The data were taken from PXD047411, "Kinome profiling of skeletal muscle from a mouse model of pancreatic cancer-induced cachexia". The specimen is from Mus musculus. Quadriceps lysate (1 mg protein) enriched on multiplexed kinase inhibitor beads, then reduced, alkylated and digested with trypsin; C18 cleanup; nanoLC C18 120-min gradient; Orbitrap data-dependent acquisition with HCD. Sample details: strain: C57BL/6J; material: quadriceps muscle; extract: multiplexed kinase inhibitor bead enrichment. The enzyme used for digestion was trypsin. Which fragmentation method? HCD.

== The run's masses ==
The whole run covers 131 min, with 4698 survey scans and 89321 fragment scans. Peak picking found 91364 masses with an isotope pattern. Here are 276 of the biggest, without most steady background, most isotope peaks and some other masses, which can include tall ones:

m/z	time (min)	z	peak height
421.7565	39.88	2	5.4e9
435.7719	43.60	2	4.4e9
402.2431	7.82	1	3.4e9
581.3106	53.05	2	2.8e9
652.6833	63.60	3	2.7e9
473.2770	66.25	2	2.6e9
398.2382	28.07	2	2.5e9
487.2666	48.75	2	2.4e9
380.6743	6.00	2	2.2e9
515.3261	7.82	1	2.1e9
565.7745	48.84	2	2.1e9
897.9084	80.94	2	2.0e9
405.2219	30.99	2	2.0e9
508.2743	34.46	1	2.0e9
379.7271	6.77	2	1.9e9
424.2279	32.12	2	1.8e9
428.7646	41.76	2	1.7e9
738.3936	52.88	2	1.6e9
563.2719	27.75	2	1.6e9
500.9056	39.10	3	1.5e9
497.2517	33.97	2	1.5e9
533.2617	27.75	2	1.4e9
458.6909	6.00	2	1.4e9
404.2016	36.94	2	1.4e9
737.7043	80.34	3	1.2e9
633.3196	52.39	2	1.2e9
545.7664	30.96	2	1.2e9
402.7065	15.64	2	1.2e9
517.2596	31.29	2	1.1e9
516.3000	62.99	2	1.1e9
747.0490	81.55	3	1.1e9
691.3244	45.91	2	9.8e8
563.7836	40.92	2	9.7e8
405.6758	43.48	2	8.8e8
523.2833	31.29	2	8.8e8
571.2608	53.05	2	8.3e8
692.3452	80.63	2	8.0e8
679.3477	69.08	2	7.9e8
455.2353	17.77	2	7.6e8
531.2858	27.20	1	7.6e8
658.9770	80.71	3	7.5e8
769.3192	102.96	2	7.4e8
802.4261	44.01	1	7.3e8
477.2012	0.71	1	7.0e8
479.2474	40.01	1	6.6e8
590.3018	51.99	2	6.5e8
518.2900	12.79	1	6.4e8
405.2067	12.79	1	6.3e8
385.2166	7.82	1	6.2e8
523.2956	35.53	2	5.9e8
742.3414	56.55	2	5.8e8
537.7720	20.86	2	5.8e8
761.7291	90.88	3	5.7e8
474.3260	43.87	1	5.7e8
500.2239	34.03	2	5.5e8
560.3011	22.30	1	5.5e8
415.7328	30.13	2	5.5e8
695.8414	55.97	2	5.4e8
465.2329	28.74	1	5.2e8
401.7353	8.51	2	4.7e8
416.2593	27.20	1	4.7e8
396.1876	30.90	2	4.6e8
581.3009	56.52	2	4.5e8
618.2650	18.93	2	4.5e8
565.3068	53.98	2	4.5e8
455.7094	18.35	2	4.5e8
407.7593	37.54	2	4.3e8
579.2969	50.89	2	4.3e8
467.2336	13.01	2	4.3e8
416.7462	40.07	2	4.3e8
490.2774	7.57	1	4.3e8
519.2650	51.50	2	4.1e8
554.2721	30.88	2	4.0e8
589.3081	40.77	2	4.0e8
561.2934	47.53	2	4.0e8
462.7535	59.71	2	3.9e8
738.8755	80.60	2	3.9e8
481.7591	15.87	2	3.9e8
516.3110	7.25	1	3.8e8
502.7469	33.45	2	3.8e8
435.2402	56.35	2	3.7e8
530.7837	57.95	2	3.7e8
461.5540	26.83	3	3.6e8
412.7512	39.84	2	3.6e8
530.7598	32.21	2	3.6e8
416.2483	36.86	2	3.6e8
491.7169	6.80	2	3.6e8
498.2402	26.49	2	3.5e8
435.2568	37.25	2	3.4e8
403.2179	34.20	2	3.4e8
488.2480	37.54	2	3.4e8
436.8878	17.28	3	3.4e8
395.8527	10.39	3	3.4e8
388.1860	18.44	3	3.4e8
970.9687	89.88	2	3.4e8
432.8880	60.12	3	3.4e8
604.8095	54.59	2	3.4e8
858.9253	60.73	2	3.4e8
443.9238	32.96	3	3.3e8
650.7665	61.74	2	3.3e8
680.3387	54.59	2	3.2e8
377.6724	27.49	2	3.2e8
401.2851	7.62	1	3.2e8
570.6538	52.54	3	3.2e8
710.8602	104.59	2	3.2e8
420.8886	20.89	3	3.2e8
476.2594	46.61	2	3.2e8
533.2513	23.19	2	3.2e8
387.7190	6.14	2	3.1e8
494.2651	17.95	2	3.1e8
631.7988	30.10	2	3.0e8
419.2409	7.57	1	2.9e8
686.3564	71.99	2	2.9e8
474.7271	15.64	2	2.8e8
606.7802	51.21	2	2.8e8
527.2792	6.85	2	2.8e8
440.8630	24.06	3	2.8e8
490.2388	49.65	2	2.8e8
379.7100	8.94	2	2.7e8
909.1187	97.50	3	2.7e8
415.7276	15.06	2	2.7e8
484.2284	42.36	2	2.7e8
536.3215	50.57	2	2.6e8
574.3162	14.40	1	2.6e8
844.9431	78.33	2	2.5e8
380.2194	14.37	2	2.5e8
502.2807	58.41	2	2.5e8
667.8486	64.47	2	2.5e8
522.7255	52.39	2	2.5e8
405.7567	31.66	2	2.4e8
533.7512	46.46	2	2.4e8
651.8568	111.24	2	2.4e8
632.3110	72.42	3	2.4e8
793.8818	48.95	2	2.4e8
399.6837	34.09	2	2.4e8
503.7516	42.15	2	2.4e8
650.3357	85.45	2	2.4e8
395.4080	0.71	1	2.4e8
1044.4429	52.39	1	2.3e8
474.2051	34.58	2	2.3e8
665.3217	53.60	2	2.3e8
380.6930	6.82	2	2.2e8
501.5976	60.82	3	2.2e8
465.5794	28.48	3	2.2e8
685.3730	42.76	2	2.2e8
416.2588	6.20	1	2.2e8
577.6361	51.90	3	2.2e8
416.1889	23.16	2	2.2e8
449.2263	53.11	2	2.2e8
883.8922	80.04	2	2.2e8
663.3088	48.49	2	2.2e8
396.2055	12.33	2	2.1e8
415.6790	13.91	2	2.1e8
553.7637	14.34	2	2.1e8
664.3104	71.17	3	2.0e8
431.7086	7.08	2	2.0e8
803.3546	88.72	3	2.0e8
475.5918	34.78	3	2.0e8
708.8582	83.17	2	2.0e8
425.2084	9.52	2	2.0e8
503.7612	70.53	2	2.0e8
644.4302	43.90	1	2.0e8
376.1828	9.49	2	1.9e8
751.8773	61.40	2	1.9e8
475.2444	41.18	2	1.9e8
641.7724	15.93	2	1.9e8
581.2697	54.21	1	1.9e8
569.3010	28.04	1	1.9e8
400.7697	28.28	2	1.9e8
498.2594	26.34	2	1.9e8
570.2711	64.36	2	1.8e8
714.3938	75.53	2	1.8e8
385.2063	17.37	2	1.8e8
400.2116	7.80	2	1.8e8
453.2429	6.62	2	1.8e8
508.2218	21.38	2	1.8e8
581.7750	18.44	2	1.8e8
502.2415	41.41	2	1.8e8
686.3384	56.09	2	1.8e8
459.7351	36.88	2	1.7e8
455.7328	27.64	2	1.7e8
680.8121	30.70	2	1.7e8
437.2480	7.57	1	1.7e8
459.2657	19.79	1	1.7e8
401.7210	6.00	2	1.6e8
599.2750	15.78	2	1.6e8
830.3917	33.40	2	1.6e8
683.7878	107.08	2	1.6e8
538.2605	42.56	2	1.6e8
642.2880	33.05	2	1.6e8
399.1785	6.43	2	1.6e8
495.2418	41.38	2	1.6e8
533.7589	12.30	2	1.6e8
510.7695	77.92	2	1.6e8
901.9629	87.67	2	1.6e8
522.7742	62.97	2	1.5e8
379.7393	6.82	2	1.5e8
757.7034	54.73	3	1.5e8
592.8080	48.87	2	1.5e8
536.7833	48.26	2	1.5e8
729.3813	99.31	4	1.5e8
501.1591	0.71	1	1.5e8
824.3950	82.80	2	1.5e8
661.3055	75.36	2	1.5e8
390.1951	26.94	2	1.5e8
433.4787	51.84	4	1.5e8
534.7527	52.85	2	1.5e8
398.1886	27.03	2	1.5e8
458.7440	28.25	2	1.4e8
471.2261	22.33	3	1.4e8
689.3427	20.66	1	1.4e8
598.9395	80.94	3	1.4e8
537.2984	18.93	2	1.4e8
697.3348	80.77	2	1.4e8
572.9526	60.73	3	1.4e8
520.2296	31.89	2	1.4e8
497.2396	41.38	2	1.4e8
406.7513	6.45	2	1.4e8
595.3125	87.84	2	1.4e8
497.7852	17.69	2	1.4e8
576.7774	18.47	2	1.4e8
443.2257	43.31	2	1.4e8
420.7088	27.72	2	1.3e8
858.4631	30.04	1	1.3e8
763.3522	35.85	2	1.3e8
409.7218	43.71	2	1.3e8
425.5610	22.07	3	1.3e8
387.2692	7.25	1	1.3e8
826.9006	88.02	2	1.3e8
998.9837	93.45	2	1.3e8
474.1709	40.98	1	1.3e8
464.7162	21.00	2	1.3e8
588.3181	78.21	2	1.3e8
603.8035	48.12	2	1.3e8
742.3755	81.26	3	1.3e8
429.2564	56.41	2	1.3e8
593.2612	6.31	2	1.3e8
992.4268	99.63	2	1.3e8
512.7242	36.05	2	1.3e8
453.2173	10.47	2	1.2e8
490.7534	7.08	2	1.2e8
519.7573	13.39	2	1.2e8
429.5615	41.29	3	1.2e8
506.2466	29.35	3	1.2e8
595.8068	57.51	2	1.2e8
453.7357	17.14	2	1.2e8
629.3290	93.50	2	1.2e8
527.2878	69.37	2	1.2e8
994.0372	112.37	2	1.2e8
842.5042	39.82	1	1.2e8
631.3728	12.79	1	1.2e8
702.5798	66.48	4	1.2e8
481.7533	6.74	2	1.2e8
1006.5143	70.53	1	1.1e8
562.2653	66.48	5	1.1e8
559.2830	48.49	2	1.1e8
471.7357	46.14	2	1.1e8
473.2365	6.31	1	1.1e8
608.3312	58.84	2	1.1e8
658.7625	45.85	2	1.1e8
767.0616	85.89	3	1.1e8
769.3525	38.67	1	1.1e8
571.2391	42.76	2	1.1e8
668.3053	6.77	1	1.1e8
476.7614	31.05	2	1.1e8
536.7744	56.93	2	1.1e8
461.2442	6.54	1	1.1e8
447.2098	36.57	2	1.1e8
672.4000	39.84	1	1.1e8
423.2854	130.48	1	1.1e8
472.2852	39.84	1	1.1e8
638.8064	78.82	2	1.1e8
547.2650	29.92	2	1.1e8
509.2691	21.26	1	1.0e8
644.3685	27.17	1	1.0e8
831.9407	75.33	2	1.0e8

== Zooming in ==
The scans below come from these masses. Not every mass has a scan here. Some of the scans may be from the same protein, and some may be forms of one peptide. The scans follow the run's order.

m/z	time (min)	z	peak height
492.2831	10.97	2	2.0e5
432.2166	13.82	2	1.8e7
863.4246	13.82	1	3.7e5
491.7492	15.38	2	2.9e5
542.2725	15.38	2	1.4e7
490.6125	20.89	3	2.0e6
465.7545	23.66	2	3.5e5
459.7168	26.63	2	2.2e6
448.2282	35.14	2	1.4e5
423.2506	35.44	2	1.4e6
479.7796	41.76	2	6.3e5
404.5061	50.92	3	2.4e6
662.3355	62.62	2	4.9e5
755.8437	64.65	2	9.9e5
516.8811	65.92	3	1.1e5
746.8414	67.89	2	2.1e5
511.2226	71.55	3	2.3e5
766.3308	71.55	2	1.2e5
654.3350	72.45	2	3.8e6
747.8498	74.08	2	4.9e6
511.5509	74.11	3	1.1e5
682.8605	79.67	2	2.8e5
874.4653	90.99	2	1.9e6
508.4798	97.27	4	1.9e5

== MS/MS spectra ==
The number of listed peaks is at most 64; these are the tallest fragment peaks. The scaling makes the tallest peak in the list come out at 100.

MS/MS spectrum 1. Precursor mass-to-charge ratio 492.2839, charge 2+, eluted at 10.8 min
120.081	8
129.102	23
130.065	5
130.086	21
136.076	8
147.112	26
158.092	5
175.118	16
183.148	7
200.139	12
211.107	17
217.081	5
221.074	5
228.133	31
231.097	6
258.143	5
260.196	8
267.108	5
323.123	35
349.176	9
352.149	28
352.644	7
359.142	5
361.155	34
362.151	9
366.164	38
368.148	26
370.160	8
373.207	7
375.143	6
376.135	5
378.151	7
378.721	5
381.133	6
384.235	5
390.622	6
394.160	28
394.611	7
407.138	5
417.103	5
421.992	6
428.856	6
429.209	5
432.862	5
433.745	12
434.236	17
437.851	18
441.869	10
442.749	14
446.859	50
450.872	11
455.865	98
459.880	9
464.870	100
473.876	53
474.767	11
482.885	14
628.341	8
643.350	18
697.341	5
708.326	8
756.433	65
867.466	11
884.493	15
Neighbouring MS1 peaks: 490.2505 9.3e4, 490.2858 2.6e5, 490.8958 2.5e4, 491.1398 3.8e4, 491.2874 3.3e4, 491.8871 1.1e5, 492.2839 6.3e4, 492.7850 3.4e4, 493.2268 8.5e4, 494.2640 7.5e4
Fragment matches:
ion	m/z
y1	147.112
y3	373.207
y5	643.350
y6	756.433
y6^2	378.721
y7	884.493
y7^2	442.749
b2	228.133
y1-H2O	129.102
y1-NH3	130.086
y2-H2O	258.143
y7-NH3	867.466
y7-H2O^2	433.745
y7-NH3^2	434.236
b2-NH3	211.107
a2	200.139
int LNR	384.235
Match: VQLNRPEK
Confidence: almost certain
Other contenders: n/a

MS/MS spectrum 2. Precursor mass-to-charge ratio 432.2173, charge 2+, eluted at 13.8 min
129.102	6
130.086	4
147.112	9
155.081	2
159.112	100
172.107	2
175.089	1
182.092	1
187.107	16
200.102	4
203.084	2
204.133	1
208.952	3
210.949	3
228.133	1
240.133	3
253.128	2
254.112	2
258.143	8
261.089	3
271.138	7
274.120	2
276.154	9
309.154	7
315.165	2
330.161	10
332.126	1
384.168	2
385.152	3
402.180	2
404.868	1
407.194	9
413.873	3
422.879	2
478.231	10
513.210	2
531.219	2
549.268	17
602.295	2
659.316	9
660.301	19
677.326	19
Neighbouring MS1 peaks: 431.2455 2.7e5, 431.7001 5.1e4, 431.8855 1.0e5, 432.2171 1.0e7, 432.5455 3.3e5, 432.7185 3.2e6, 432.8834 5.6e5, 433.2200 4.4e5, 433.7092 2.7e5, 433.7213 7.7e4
Fragment matches:
ion	m/z
y1	147.112
y2	276.154
y3	407.194
y4	478.231
y5	549.268
y6	677.326
b2	187.107
b3	315.165
y1-H2O	129.102
y1-NH3	130.086
y2-H2O	258.143
y6-H2O	659.316
y6-NH3	660.301
y6-H2O^2	330.161
a2	159.112
int QA-CO	172.107
int AM-CO	175.089
int QA	200.102
int AM	203.084
int VQ	228.133
int ME	261.089
int QAA	271.138
int AAM	274.120
int AME	332.126
int QAAM	402.180
Match: SVQAAMEK
Confidence: almost certain
Other contenders: n/a

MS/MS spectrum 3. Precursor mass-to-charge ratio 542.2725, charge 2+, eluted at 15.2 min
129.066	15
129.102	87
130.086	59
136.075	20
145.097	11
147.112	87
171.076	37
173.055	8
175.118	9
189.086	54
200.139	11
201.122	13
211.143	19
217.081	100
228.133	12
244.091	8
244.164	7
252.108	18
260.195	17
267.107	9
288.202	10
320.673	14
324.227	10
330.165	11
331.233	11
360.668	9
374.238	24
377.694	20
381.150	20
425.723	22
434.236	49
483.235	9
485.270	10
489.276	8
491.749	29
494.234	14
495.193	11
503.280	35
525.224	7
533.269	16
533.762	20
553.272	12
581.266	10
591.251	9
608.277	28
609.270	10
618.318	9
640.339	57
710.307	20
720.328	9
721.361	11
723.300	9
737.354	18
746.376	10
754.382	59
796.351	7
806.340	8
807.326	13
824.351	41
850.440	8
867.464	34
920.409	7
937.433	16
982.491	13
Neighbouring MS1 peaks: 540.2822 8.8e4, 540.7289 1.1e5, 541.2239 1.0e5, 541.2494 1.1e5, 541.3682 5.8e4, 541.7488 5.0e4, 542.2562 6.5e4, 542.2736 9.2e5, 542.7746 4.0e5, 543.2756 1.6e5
Fragment matches:
ion	m/z
y1	147.112
y2	260.195
y3	374.238
y4	503.280
y5	640.339
y5^2	320.673
y6	754.382
y6^2	377.694
y7	867.464
y7^2	434.236
y8	982.491
y8^2	491.749
b2	217.081
b3	330.165
b5	581.266
b6	710.307
b7	824.351
b8	937.433
y1-H2O	129.102
y1-NH3	130.086
y4-H2O	485.270
y6-NH3	737.354
y7-NH3	850.440
y7-NH3^2	425.723
y8-NH3^2	483.235
b7-H2O	806.340
b7-NH3	807.326
b8-NH3	920.409
a2	189.086
a5	553.272
a7	796.351
parent-H2O^2	533.269
parent-NH3^2	533.762
int LN-CO	200.139
int LN	228.133
int EN	244.091
int NH	252.108
int HE	267.107
int NHE	381.150
int LNHE	494.234
int NHEN	495.193
Match: TDLNHENLK
Confidence: almost certain
Other contenders: n/a

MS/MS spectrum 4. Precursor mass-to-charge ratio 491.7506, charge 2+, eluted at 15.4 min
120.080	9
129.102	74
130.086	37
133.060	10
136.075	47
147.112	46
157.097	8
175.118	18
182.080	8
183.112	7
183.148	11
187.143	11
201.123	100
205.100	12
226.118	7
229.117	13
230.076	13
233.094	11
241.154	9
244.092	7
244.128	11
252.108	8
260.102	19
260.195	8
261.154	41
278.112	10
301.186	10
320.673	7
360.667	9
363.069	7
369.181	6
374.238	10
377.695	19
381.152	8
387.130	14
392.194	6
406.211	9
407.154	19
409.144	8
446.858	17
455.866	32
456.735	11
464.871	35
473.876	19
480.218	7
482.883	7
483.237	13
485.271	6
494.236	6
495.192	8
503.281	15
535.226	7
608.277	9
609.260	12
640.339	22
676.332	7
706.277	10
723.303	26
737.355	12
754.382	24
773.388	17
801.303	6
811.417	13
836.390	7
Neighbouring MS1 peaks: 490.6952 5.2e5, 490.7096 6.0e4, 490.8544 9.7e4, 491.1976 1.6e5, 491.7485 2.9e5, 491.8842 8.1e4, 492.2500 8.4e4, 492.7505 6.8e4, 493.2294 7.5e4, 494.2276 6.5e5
Compared with scan 3, this peptide measures about 101.04 Da lighter. The two peak together, so the shorter may have broken off the longer in the ion source. Recurring here: scan 3's y1, y2, y3, y4, y5, y5^2, y6 and y6^2. Moved by the same mass: scan 3's b3 to 229.117 (b2 here), b5 to 480.218 (b4 here), b6 to 609.260 (b5 here), b7 to 723.303 (b6 here), b8 to 836.390 (b7 here).
Fragment matches:
ion	m/z
y1	147.112
y2	260.195
y3	374.238
y4	503.281
y5	640.339
y5^2	320.673
y6	754.382
y6^2	377.695
b2	229.117
b4	480.218
b5	609.260
b6	723.303
b7	836.390
y1-H2O	129.102
y1-NH3	130.086
y4-H2O	485.271
y6-NH3	737.355
y6-NH3^2	369.181
b6-NH3	706.277
a2	201.123
parent-NH3^2	483.237
int NHE	381.152
int LNHE	494.236
int NHEN	495.192
Match: DLNHENLK
Confidence: almost certain
Other contenders: n/a

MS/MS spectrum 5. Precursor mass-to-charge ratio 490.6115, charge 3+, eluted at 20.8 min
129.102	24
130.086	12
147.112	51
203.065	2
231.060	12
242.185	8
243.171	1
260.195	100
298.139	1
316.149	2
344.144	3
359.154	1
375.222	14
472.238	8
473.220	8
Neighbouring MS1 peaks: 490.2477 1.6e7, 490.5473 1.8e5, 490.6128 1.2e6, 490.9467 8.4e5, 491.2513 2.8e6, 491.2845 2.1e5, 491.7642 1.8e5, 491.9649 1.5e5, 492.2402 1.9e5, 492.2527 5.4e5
Fragment matches:
ion	m/z
y1	147.112
y1-H2O	129.102
y1-NH3	130.086
Match: HVLHVQLNRPEK
Confidence: about even
Other contenders: n/a

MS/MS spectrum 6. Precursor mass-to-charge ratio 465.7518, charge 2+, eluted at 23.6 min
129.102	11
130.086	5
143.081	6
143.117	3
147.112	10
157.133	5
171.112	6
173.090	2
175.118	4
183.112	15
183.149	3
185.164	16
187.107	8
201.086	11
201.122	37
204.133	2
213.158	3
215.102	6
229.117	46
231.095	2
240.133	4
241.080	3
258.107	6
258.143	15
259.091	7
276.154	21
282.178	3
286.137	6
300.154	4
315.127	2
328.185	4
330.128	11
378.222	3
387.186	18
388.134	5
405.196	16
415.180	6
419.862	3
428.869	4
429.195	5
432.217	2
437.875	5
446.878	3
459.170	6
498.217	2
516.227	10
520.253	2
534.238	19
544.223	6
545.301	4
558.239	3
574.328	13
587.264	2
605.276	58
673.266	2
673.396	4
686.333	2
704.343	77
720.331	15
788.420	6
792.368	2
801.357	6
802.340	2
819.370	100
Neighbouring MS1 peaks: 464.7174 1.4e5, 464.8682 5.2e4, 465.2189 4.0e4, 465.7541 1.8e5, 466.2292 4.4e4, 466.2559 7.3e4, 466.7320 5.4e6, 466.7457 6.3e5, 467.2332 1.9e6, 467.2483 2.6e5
Fragment matches:
ion	m/z
y1	175.118
y5	574.328
y6	673.396
y7	788.420
b2	143.081
b3	258.107
Match: AADVGTLQR
Confidence: about even
Other contenders: n/a

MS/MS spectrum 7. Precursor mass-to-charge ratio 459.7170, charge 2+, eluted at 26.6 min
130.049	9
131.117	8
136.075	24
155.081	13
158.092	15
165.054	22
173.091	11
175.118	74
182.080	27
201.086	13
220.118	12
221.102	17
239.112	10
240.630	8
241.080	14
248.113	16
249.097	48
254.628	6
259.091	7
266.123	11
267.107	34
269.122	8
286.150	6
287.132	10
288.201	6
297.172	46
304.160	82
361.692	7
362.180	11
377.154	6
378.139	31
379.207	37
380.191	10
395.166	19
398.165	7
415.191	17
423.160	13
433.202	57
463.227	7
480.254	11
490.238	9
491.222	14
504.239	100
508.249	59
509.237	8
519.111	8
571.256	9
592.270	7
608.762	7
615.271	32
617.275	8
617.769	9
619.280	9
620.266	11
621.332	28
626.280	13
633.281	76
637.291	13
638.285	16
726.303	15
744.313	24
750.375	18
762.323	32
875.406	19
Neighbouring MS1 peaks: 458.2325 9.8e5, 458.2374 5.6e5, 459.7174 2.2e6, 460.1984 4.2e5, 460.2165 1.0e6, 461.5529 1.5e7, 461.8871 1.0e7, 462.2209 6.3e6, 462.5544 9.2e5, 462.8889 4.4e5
Fragment matches:
ion	m/z
y1	175.118
y2	304.160
y3	433.202
y4	504.239
y5	633.281
b2	286.150
b3	415.191
b5	615.271
b6	744.313
y1-NH3	158.092
y2-NH3	287.132
b2-NH3	269.122
b3-NH3	398.165
b6-H2O	726.303
Match: EREAEER
Confidence: almost certain
Other contenders: n/a

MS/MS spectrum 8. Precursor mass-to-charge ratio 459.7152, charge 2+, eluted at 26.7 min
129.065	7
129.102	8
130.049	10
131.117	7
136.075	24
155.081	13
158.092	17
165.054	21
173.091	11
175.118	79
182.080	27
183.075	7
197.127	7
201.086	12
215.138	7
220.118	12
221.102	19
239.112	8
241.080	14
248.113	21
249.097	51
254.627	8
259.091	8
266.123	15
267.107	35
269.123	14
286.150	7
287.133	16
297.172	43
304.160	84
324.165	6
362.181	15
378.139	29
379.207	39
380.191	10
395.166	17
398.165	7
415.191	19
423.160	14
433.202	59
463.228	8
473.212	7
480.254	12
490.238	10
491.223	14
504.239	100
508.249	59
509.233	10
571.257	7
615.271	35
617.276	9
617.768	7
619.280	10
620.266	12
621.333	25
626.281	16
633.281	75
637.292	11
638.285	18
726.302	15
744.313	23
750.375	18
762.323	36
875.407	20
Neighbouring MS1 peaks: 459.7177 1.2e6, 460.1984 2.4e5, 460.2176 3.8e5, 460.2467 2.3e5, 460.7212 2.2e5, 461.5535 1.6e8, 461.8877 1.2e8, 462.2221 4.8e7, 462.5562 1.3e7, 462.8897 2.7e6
Same precursor as scan 7 and at about the same time. The peaks in common include scan 7's b3, b5, b6, y1, y2, y3, y4 and y5.
Fragment matches:
ion	m/z
y1	175.118
y2	304.160
y3	433.202
y4	504.239
y5	633.281
b2	286.150
b3	415.191
b5	615.271
b6	744.313
y1-NH3	158.092
y2-NH3	287.133
b2-NH3	269.123
b3-NH3	398.165
b6-H2O	726.302
Match: EREAEER
Confidence: almost certain
Other contenders: n/a

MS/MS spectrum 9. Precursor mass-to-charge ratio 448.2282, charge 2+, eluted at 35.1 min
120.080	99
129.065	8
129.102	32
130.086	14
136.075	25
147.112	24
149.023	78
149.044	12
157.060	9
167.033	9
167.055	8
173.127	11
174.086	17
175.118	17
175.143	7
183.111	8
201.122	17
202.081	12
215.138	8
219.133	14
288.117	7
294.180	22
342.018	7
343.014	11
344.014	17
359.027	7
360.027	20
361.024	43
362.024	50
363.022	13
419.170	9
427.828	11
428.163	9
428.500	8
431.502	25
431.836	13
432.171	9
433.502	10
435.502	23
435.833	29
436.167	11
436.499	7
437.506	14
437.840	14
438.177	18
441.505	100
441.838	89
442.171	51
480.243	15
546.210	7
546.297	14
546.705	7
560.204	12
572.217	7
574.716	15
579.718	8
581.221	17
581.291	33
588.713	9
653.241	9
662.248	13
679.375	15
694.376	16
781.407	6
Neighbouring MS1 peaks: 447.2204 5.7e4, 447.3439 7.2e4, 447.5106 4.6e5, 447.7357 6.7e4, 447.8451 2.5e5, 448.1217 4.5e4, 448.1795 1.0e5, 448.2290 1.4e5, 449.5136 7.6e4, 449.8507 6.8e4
Fragment matches:
ion	m/z
y1	147.112
y2	294.180
y4	480.243
y5	581.291
y6	694.376
y7	781.407
b2	202.081
y1-H2O	129.102
y1-NH3	130.086
a2	174.086
int TGE	288.117
imm(F)	120.080
Match: NSLTGEFK
Confidence: highly likely
Other contenders: n/a

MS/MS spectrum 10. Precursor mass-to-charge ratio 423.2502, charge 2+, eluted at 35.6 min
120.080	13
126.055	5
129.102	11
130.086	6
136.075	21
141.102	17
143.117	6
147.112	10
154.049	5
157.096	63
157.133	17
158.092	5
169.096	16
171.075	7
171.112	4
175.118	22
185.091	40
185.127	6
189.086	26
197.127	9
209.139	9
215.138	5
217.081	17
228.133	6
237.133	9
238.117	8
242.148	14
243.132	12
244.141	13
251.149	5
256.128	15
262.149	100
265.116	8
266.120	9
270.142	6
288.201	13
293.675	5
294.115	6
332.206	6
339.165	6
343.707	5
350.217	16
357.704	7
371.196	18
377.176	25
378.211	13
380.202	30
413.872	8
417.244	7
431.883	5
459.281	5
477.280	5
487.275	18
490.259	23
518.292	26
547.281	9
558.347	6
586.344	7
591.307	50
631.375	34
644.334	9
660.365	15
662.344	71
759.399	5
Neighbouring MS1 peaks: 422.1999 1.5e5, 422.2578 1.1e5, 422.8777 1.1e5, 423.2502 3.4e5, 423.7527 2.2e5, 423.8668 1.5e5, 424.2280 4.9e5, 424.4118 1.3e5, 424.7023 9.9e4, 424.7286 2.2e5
Fragment matches:
ion	m/z
b2	237.133
b3	350.217
b4	487.275
b4^2	244.141
b5	586.344
b5^2	293.675
b6^2	357.704
y2-H2O	242.148
y2-NH3	243.132
b3-H2O	332.206
a2	209.139
a4	459.281
a5	558.347
Match: HVLHVQL
Confidence: about even
Other contenders: n/a

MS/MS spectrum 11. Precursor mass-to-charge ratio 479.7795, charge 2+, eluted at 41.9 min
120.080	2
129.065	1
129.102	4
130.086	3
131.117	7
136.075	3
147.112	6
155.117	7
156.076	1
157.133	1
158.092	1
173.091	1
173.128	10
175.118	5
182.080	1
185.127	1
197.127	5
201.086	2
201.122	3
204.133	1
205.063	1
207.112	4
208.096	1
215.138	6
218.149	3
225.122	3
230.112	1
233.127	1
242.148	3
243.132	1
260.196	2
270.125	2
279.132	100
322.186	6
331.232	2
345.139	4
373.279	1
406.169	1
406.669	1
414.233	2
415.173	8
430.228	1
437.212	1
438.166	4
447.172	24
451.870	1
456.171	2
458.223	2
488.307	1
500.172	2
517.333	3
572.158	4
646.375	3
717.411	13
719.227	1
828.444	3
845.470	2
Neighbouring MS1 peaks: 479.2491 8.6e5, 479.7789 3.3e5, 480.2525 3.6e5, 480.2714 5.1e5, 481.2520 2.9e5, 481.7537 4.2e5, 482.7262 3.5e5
Fragment matches:
ion	m/z
y1	147.112
y2	260.196
y3	373.279
y4	488.307
y6	717.411
y7	845.470
b2	242.148
y1-H2O	129.102
y1-NH3	130.086
y7-NH3	828.444
y7-H2O^2	414.233
b2-NH3	225.122
Match: LQTQDIIK
Confidence: highly likely
Other contenders: n/a

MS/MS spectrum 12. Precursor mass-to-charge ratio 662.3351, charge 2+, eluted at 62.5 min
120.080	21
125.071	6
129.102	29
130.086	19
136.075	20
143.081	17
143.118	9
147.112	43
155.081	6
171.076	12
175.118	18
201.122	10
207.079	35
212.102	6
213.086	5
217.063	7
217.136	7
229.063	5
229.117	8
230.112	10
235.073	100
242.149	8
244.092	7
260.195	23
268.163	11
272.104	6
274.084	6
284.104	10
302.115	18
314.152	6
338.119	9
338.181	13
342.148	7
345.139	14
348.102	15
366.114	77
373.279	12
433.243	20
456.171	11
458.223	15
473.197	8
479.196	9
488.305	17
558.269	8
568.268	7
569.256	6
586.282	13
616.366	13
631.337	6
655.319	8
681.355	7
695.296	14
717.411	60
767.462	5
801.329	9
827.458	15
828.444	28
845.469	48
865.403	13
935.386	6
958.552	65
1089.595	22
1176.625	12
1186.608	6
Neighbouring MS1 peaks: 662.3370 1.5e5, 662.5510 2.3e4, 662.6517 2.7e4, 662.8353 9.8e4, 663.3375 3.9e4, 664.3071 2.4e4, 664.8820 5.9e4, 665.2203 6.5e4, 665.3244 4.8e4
Relative to scan 11, this peptide measures about 365.11 Da heavier. Shared peaks include scan 11's y1, y2, y3, y4, y6 and y7.
Fragment matches:
ion	m/z
y1	147.112
y2	260.195
y3	373.279
y4	488.305
y5	616.366
y6	717.411
y7	845.469
y8	958.552
y9	1089.595
y10	1176.625
b2	235.073
b3	366.114
b4	479.196
y1-H2O	129.102
y1-NH3	130.086
y7-H2O	827.458
y7-NH3	828.444
b2-CH4SO	171.076
b2-H2O	217.063
b3-CH4SO	302.115
b3-H2O	348.102
a2	207.079
a3	338.119
int DI-CO	201.122
int QT-H2O	212.102
int DI	229.117
int QT	230.112
int LQ	242.149
int QD	244.092
int TQD	345.139
int TQDI	458.223
int QTQD	473.197
Match: M[Oxidation]SMLQTQDIIK
Confidence: almost certain
Other contenders: n/a

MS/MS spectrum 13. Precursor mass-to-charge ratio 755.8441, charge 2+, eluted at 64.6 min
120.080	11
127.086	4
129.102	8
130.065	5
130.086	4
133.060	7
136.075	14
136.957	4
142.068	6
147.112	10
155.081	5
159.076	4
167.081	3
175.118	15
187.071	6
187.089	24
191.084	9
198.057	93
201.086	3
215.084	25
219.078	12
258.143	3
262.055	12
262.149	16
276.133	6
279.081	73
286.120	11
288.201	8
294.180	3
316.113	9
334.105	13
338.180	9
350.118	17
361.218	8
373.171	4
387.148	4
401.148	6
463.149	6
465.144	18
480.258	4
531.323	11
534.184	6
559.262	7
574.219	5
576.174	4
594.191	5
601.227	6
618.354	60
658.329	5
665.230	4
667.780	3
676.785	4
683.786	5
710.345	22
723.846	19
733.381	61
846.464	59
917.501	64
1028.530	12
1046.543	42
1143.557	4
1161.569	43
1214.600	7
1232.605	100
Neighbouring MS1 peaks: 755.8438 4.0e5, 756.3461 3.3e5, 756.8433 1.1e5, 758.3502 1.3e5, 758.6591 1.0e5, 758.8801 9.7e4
Fragment matches:
ion	m/z
y1	175.118
y2	262.149
y3	361.218
y5	531.323
y6	618.354
y7	733.381
y8	846.464
y9	917.501
y10	1046.543
y11	1161.569
y12	1232.605
b2	279.081
b3	350.118
b4	465.144
b5	594.191
b6	665.230
y10-H2O	1028.530
y11-H2O	1143.557
y12-H2O	1214.600
b2-CH4SO	215.084
b3-CH4SO	286.120
b4-CH4SO	401.148
b5-H2O	576.174
b6-CH4SO	601.227
parent-CH4SO^2	723.846
int AD-CO	159.076
int AD	187.071
int M[Oxidation]A-CO	191.084
int EA	201.086
int M[Oxidation]A	219.078
int SGL	258.143
int ADE	316.113
int M[Oxidation]AD	334.105
int LDSG	373.171
int ADEA	387.148
int M[Oxidation]ADE	463.149
Match: MM[Oxidation]ADEALDSGLVSR
Confidence: highly likely
Other contenders: M[Oxidation]MADEALDSGLVSR - less likely
Positional isomers that this scan does not fully resolve.

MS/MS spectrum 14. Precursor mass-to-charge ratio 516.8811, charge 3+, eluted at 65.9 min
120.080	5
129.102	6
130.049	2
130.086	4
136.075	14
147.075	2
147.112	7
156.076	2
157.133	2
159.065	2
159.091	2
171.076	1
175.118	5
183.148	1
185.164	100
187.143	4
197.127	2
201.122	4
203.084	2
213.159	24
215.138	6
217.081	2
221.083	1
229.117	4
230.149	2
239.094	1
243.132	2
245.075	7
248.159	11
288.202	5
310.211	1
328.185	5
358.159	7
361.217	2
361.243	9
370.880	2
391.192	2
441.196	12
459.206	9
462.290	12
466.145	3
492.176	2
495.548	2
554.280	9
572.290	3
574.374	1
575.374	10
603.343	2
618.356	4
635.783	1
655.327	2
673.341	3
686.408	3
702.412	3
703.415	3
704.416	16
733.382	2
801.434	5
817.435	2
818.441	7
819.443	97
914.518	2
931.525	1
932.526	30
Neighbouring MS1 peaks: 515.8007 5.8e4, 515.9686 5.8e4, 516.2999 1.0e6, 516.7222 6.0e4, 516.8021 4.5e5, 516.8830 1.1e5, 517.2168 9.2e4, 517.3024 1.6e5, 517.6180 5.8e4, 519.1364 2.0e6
Fragment matches:
ion	m/z
y1	175.118
y3	361.217
y6	618.356
y7	733.382
y12^2	635.783
parent-CH4SO^3	495.548
Match: MM[Oxidation]ADEALDSGLVSR with a calcium ion in place of two protons (+37.947 Da); the site is not settled
Confidence: less likely
Other contenders: M[Oxidation]MADEALDSGLVSR with a calcium ion in place of two protons (+37.947 Da) (unlocalised) - less likely
Positional isomers that this scan does not fully resolve.

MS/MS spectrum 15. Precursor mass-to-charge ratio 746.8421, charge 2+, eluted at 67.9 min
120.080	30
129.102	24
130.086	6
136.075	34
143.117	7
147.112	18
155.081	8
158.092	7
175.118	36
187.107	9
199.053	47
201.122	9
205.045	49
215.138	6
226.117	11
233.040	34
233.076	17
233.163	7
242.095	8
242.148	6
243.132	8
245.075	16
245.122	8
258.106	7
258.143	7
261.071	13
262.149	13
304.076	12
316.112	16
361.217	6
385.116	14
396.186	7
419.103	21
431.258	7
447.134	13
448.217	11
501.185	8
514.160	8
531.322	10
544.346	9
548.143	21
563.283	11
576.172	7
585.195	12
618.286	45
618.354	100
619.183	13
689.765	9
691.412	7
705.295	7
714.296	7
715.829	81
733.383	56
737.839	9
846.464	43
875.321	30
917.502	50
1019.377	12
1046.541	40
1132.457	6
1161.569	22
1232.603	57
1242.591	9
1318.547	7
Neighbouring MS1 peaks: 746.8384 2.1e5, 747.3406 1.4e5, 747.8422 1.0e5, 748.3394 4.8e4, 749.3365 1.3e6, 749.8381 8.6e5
Fragment matches: -
Match: none found

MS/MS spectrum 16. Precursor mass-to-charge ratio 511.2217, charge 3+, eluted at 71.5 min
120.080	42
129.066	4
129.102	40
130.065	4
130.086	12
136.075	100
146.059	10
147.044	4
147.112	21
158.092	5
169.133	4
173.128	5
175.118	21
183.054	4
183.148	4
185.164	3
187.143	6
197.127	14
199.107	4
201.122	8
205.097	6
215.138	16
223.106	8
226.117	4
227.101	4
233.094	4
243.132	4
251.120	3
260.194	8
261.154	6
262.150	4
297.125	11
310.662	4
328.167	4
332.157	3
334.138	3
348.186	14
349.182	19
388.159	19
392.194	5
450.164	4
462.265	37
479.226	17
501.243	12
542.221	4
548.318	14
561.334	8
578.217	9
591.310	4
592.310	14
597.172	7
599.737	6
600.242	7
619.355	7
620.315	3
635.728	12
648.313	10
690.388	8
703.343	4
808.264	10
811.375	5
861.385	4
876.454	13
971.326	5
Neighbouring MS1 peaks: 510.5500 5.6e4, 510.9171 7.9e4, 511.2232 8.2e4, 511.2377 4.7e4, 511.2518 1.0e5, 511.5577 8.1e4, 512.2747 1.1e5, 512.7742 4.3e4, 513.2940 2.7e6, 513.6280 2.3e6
Fragment matches:
ion	m/z
y1	175.118
y2	262.150
y3	349.182
y4	462.265
y5	561.334
b6	597.172
b8	808.264
b9	971.326
y1-NH3	158.092
y3-NH3	332.157
imm(Y)	136.075
Match: GGDDLDPNYVLSSR with an aluminium ion in place of three protons (+23.958 Da) (unlocalised)
Confidence: highly likely
Other contenders: n/a

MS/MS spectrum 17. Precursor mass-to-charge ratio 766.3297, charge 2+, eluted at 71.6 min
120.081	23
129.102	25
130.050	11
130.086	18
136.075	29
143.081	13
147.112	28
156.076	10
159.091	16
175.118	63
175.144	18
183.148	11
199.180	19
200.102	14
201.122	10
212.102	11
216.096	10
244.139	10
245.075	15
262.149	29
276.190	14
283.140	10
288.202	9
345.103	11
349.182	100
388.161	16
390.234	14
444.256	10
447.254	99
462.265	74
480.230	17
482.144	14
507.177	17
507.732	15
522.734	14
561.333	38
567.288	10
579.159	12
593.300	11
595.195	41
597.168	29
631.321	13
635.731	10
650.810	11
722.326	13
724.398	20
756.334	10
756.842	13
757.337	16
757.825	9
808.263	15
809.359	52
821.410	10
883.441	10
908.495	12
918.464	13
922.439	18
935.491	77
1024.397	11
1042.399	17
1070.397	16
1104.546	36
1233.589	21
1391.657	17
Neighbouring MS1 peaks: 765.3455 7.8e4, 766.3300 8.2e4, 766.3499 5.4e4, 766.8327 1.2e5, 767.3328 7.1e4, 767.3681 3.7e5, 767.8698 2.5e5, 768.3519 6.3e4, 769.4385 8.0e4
Same neutral mass as scan 16, in a different charge state and at about the same time. A modification may sit on another residue here, which would move the fragments between the two sites. The peaks in common include scan 16's b6, b8, y1, y2, y3, y4 and y5.
Fragment matches:
ion	m/z
y1	175.118
y2	262.149
y3	349.182
y4	462.265
y5	561.333
y6	724.398
y8	935.491
b5	482.144
b6	597.168
b8	808.263
b10	1070.397
y2-H2O	244.139
y4-H2O	444.256
y7-NH3	821.410
y8-NH3	918.464
b6-H2O	579.159
a10	1042.399
parent-NH3^2	757.825
int LS	201.122
int PN	212.102
imm(Y)	136.075
Match: GGDDLDPNYVLSSR with an aluminium ion in place of three protons (+23.958 Da) (unlocalised)
Confidence: highly likely
Other contenders: n/a

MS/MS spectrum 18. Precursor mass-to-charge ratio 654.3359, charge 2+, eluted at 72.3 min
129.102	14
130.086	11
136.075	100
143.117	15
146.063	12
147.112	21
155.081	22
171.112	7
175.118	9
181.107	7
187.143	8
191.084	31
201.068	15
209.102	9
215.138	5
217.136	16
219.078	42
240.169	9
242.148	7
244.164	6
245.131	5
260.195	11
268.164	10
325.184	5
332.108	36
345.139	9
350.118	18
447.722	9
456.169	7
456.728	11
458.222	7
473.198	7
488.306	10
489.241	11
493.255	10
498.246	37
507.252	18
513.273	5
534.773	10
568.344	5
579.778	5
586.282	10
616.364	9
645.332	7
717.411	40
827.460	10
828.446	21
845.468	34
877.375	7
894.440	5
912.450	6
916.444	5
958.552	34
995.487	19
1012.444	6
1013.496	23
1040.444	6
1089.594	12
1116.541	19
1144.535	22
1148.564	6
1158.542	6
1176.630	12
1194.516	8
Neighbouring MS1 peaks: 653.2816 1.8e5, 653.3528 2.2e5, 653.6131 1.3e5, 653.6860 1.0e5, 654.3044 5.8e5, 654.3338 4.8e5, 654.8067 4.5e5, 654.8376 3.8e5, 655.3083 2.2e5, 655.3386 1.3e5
Compared with scan 12, this peptide measures about 16.00 Da lighter. Recurring here: that scan's y2, y4, y5, y6, y7, y8, y9 and y10. Shifted by that mass: that scan's b2 to 219.078, b3 to 350.118.
Fragment matches:
ion	m/z
y1	147.112
y2	260.195
y4	488.306
y5	616.364
y6	717.411
y7	845.468
y8	958.552
y9	1089.594
y10	1176.630
b2	219.078
b3	350.118
y1-H2O	129.102
y1-NH3	130.086
y7-H2O	827.460
y7-NH3	828.446
b2-H2O	201.068
b3-H2O	332.108
b10-NH3	1144.535
a2	191.084
parent-H2O^2	645.332
int ML-CO	217.136
int LQ	242.148
int ML	245.131
int TQD	345.139
int TQDI	458.222
int QTQD	473.198
Match: MSMLQTQDIIK
Confidence: almost certain
Other contenders: n/a

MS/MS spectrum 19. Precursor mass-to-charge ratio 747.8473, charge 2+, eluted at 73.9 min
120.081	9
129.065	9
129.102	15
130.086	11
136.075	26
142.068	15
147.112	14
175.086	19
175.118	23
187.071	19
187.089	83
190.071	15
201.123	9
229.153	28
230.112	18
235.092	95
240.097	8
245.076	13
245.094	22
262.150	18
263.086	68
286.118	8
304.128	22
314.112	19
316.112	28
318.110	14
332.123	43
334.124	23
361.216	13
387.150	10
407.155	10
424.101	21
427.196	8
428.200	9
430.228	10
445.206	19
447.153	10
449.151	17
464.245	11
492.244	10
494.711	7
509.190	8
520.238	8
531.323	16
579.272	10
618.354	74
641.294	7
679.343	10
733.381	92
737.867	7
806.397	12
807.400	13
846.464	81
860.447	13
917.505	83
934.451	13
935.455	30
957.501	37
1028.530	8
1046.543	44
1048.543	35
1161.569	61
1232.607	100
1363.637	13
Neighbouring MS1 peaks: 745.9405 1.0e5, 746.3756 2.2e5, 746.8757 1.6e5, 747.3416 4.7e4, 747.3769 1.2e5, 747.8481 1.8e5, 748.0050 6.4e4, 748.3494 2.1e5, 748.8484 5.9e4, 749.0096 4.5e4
Against scan 13, this peptide measures about 15.99 Da lighter. Shared peaks include scan 13's y5, y6, y7, y8, y9, y10, y11 and y12. Shifted by that mass: that scan's b2 to 263.086, b3 to 334.124, b4 to 449.151.
Fragment matches:
ion	m/z
y1	175.118
y2	262.150
y3	361.216
y5	531.323
y6	618.354
y7	733.381
y8	846.464
y9	917.505
y10	1046.543
y11	1161.569
y12	1232.607
y13	1363.637
b2	263.086
b3	334.124
b4	449.151
y10-H2O	1028.530
b2-H2O	245.076
b3-H2O	316.112
a2	235.092
int AD	187.071
int MAD	318.110
int ADEA	387.150
int MADE	447.153
Match: MMADEALDSGLVSR
Confidence: almost certain
Other contenders: n/a

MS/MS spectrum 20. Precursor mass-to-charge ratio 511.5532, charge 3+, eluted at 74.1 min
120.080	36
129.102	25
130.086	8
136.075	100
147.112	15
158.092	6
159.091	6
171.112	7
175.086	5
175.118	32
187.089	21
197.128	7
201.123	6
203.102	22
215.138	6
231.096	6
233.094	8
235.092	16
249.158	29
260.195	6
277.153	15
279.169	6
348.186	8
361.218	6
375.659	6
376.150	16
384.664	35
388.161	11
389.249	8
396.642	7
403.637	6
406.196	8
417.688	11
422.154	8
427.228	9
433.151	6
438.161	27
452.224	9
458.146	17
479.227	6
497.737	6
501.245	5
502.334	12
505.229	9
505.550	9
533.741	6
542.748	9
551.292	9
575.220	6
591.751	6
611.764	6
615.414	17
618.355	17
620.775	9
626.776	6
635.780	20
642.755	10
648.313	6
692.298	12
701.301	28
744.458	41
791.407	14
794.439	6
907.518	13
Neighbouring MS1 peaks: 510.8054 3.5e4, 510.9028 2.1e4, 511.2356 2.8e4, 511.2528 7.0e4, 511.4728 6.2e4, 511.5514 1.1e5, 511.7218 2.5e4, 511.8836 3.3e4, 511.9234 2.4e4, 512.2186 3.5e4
Fragment matches:
ion	m/z
y1	175.118
y3	361.218
y6	618.355
y10^2	542.748
y12^2	635.780
y13^2	701.301
y1-NH3	158.092
y10-H2O^2	533.741
y11-NH3^2	591.751
y12-H2O^2	626.776
y13-H2O^2	692.298
a2	235.092
parent-H2O^3	505.550
Match: MMADEALDSGLVSR with a potassium ion in place of a proton (+37.956 Da) (unlocalised)
Confidence: about even
Other contenders: n/a

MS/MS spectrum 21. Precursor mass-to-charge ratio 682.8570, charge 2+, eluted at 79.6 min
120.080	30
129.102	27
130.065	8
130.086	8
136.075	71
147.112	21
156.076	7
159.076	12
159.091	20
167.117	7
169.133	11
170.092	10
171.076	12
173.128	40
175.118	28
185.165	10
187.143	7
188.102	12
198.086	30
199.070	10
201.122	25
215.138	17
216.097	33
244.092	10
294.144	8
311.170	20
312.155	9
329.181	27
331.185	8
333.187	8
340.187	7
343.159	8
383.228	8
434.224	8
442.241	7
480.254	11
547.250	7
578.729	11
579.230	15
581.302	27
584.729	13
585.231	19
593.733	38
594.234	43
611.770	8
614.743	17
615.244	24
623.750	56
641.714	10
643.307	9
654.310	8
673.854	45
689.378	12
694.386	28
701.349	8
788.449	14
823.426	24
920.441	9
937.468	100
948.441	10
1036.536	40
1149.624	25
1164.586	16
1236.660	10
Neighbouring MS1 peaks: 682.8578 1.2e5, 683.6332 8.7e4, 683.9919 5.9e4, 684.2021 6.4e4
Fragment matches:
ion	m/z
y1	175.118
y3	333.187
y4	480.254
y5	581.302
y6	694.386
y7	823.426
y8	937.468
y9	1036.536
y10	1149.624
y11	1236.660
b2	216.097
b3	329.181
y8-NH3	920.441
b2-H2O	198.086
b2-NH3	199.070
b3-H2O	311.170
b3-NH3	312.155
b6-NH3	654.310
a2	188.102
parent-H2O^2	673.854
int SA	159.076
int SL-CO	173.128
int LT-CO	187.143
int SL	201.122
int LT	215.138
int NE	244.092
int VNE	343.159
imm(F)	120.080
Match: QSLVNELTFSAR
Confidence: almost certain
Other contenders: n/a

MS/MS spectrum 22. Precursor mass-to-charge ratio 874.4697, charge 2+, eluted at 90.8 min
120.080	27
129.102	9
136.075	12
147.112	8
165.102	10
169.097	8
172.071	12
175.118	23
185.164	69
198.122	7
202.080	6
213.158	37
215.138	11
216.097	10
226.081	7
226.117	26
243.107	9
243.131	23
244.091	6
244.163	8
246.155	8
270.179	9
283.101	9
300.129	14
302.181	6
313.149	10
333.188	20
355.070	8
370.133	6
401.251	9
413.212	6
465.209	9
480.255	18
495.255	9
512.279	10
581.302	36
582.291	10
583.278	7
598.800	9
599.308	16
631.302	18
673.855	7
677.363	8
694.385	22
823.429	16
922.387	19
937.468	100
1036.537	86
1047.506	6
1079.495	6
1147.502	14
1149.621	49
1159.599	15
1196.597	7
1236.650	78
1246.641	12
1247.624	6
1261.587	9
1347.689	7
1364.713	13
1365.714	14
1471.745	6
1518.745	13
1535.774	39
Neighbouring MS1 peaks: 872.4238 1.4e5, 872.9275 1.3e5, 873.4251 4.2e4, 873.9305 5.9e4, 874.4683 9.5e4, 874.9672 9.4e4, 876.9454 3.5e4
Compared with scan 21, this peptide measures about 383.23 Da heavier. Shared peaks include that scan's y4, y5, y6, y7, y8, y9, y10 and y11. Shifted by that mass: scan 21's b2 to 599.308 (b6 here).
Fragment matches:
ion	m/z
y1	175.118
y2	246.155
y3	333.188
y4	480.255
y5	581.302
y6	694.385
y7	823.429
y8	937.468
y9	1036.537
y10	1149.621
y11	1236.650
y12	1364.713
y14	1535.774
b2	213.158
b3	270.179
b5	512.279
b6	599.308
y6-NH3	677.363
y12-NH3	1347.689
y12-H2O^2	673.855
y14-NH3	1518.745
b5-NH3	495.255
a2	185.164
int GN	172.071
int LT	215.138
int QS	216.097
int NE-H2O	226.081
int NQ	243.107
int EL	243.131
int NE	244.091
int GNQ	300.129
int IGNQ	413.212
imm(F)	120.080
y12 isotope	1365.714
Match: VIGNQSLVNELTFSAR
Confidence: almost certain
Other contenders: n/a

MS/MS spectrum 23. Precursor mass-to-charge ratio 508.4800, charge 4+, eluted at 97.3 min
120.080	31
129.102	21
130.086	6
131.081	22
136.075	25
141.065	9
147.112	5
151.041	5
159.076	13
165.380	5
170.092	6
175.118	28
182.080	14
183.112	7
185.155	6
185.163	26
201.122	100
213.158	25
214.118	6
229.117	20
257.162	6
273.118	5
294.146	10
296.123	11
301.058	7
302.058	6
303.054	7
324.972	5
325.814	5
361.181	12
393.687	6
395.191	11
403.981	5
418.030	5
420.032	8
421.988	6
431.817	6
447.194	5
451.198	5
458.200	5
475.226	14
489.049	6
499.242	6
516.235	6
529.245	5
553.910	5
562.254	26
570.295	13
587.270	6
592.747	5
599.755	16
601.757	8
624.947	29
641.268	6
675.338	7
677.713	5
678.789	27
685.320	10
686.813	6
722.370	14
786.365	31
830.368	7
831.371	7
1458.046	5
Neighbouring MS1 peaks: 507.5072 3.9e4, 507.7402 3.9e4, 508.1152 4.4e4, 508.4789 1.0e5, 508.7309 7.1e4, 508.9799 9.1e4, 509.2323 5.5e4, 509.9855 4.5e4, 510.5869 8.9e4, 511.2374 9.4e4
Fragment matches:
ion	m/z
y1	175.118
y3	361.181
y4	475.226
y5	562.254
y6	675.338
y11^2	601.757
y13^2	686.813
y16^2	830.368
b2	159.076
b4	273.118
y4-NH3	458.200
y11-H2O^2	592.747
b2-H2O	141.065
a2	131.081
int GGV	214.118
imm(F)	120.080
Match: GTGGVDTAAVGAVFDISNADR + a calcium ion in place of two protons (+37.947 Da) (site open)
Confidence: highly likely
Other contenders: n/a

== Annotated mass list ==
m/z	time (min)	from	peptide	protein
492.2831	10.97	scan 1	VQLNRPEK	Ech1
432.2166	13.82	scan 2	SVQAAMEK	Ech1
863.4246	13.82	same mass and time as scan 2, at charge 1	SVQAAMEK	Ech1
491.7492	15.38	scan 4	DLNHENLK	Ckm
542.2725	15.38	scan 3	TDLNHENLK	Ckm
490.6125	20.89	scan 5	HVLHVQLNRPEK (uncertain)	Ech1, if the peptide is right
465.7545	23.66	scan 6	AADVGTLQR (only a guess)	Ech1, if the peptide is right
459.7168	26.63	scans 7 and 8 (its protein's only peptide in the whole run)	EREAEER	Mical3 (or a close relative) (rests on one peptide)
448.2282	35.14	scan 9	NSLTGEFK	Ckm
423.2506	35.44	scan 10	HVLHVQL (uncertain)	Ech1, if the peptide is right
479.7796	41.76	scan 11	LQTQDIIK	Ech1
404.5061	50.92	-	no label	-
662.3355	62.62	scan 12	M[Oxidation]SMLQTQDIIK	Ech1
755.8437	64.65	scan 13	MM[Oxidation]ADEALDSGLVSR (site uncertain)	Ech1
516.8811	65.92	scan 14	MM[Oxidation]ADEALDSGLVSR with a calcium ion in place of two protons (+37.947 Da) (unlocalised) (only a guess)	Ech1, if the peptide is right
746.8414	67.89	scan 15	no label	-
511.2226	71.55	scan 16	GGDDLDPNYVLSSR with an aluminium ion in place of three protons (+23.958 Da); the site is not settled	Ckm (or a close relative)
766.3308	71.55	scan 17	GGDDLDPNYVLSSR plus an aluminium ion in place of three protons (+23.958 Da), site not determined	Ckm (or a close relative)
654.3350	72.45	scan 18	MSMLQTQDIIK	Ech1
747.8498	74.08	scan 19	MMADEALDSGLVSR	Ech1
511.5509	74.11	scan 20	MMADEALDSGLVSR plus a potassium ion in place of a proton (+37.956 Da), site not determined (only a guess)	Ech1, if the peptide is right
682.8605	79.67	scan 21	QSLVNELTFSAR	Ech1
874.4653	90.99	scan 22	VIGNQSLVNELTFSAR	Ech1
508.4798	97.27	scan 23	GTGGVDTAAVGAVFDISNADR plus a calcium ion in place of two protons (+37.947 Da), site not determined	Ckm

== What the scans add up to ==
- Scans 1, 2, 11, 12, 13, 18, 19, 21 and 22: 7 peptides of Delta(3,5)-Delta(2,4)-dienoyl-CoA isomerase, mitochondrial (Ech1, O35459). These scans cover residues 69-76, 214-229, 231-244 and 298-316 of its 327 residues. Scans 5, 6, 10, 14 and 20 may belong here too.
- Scans 3, 4, 9, 16, 17 and 23: 5 peptides of Creatine kinase M-type (Ckm, P07310). These scans cover residues 108-130, 163-170 and 321-341 of its 381 residues. 1 of the peptides could also come from a close relative.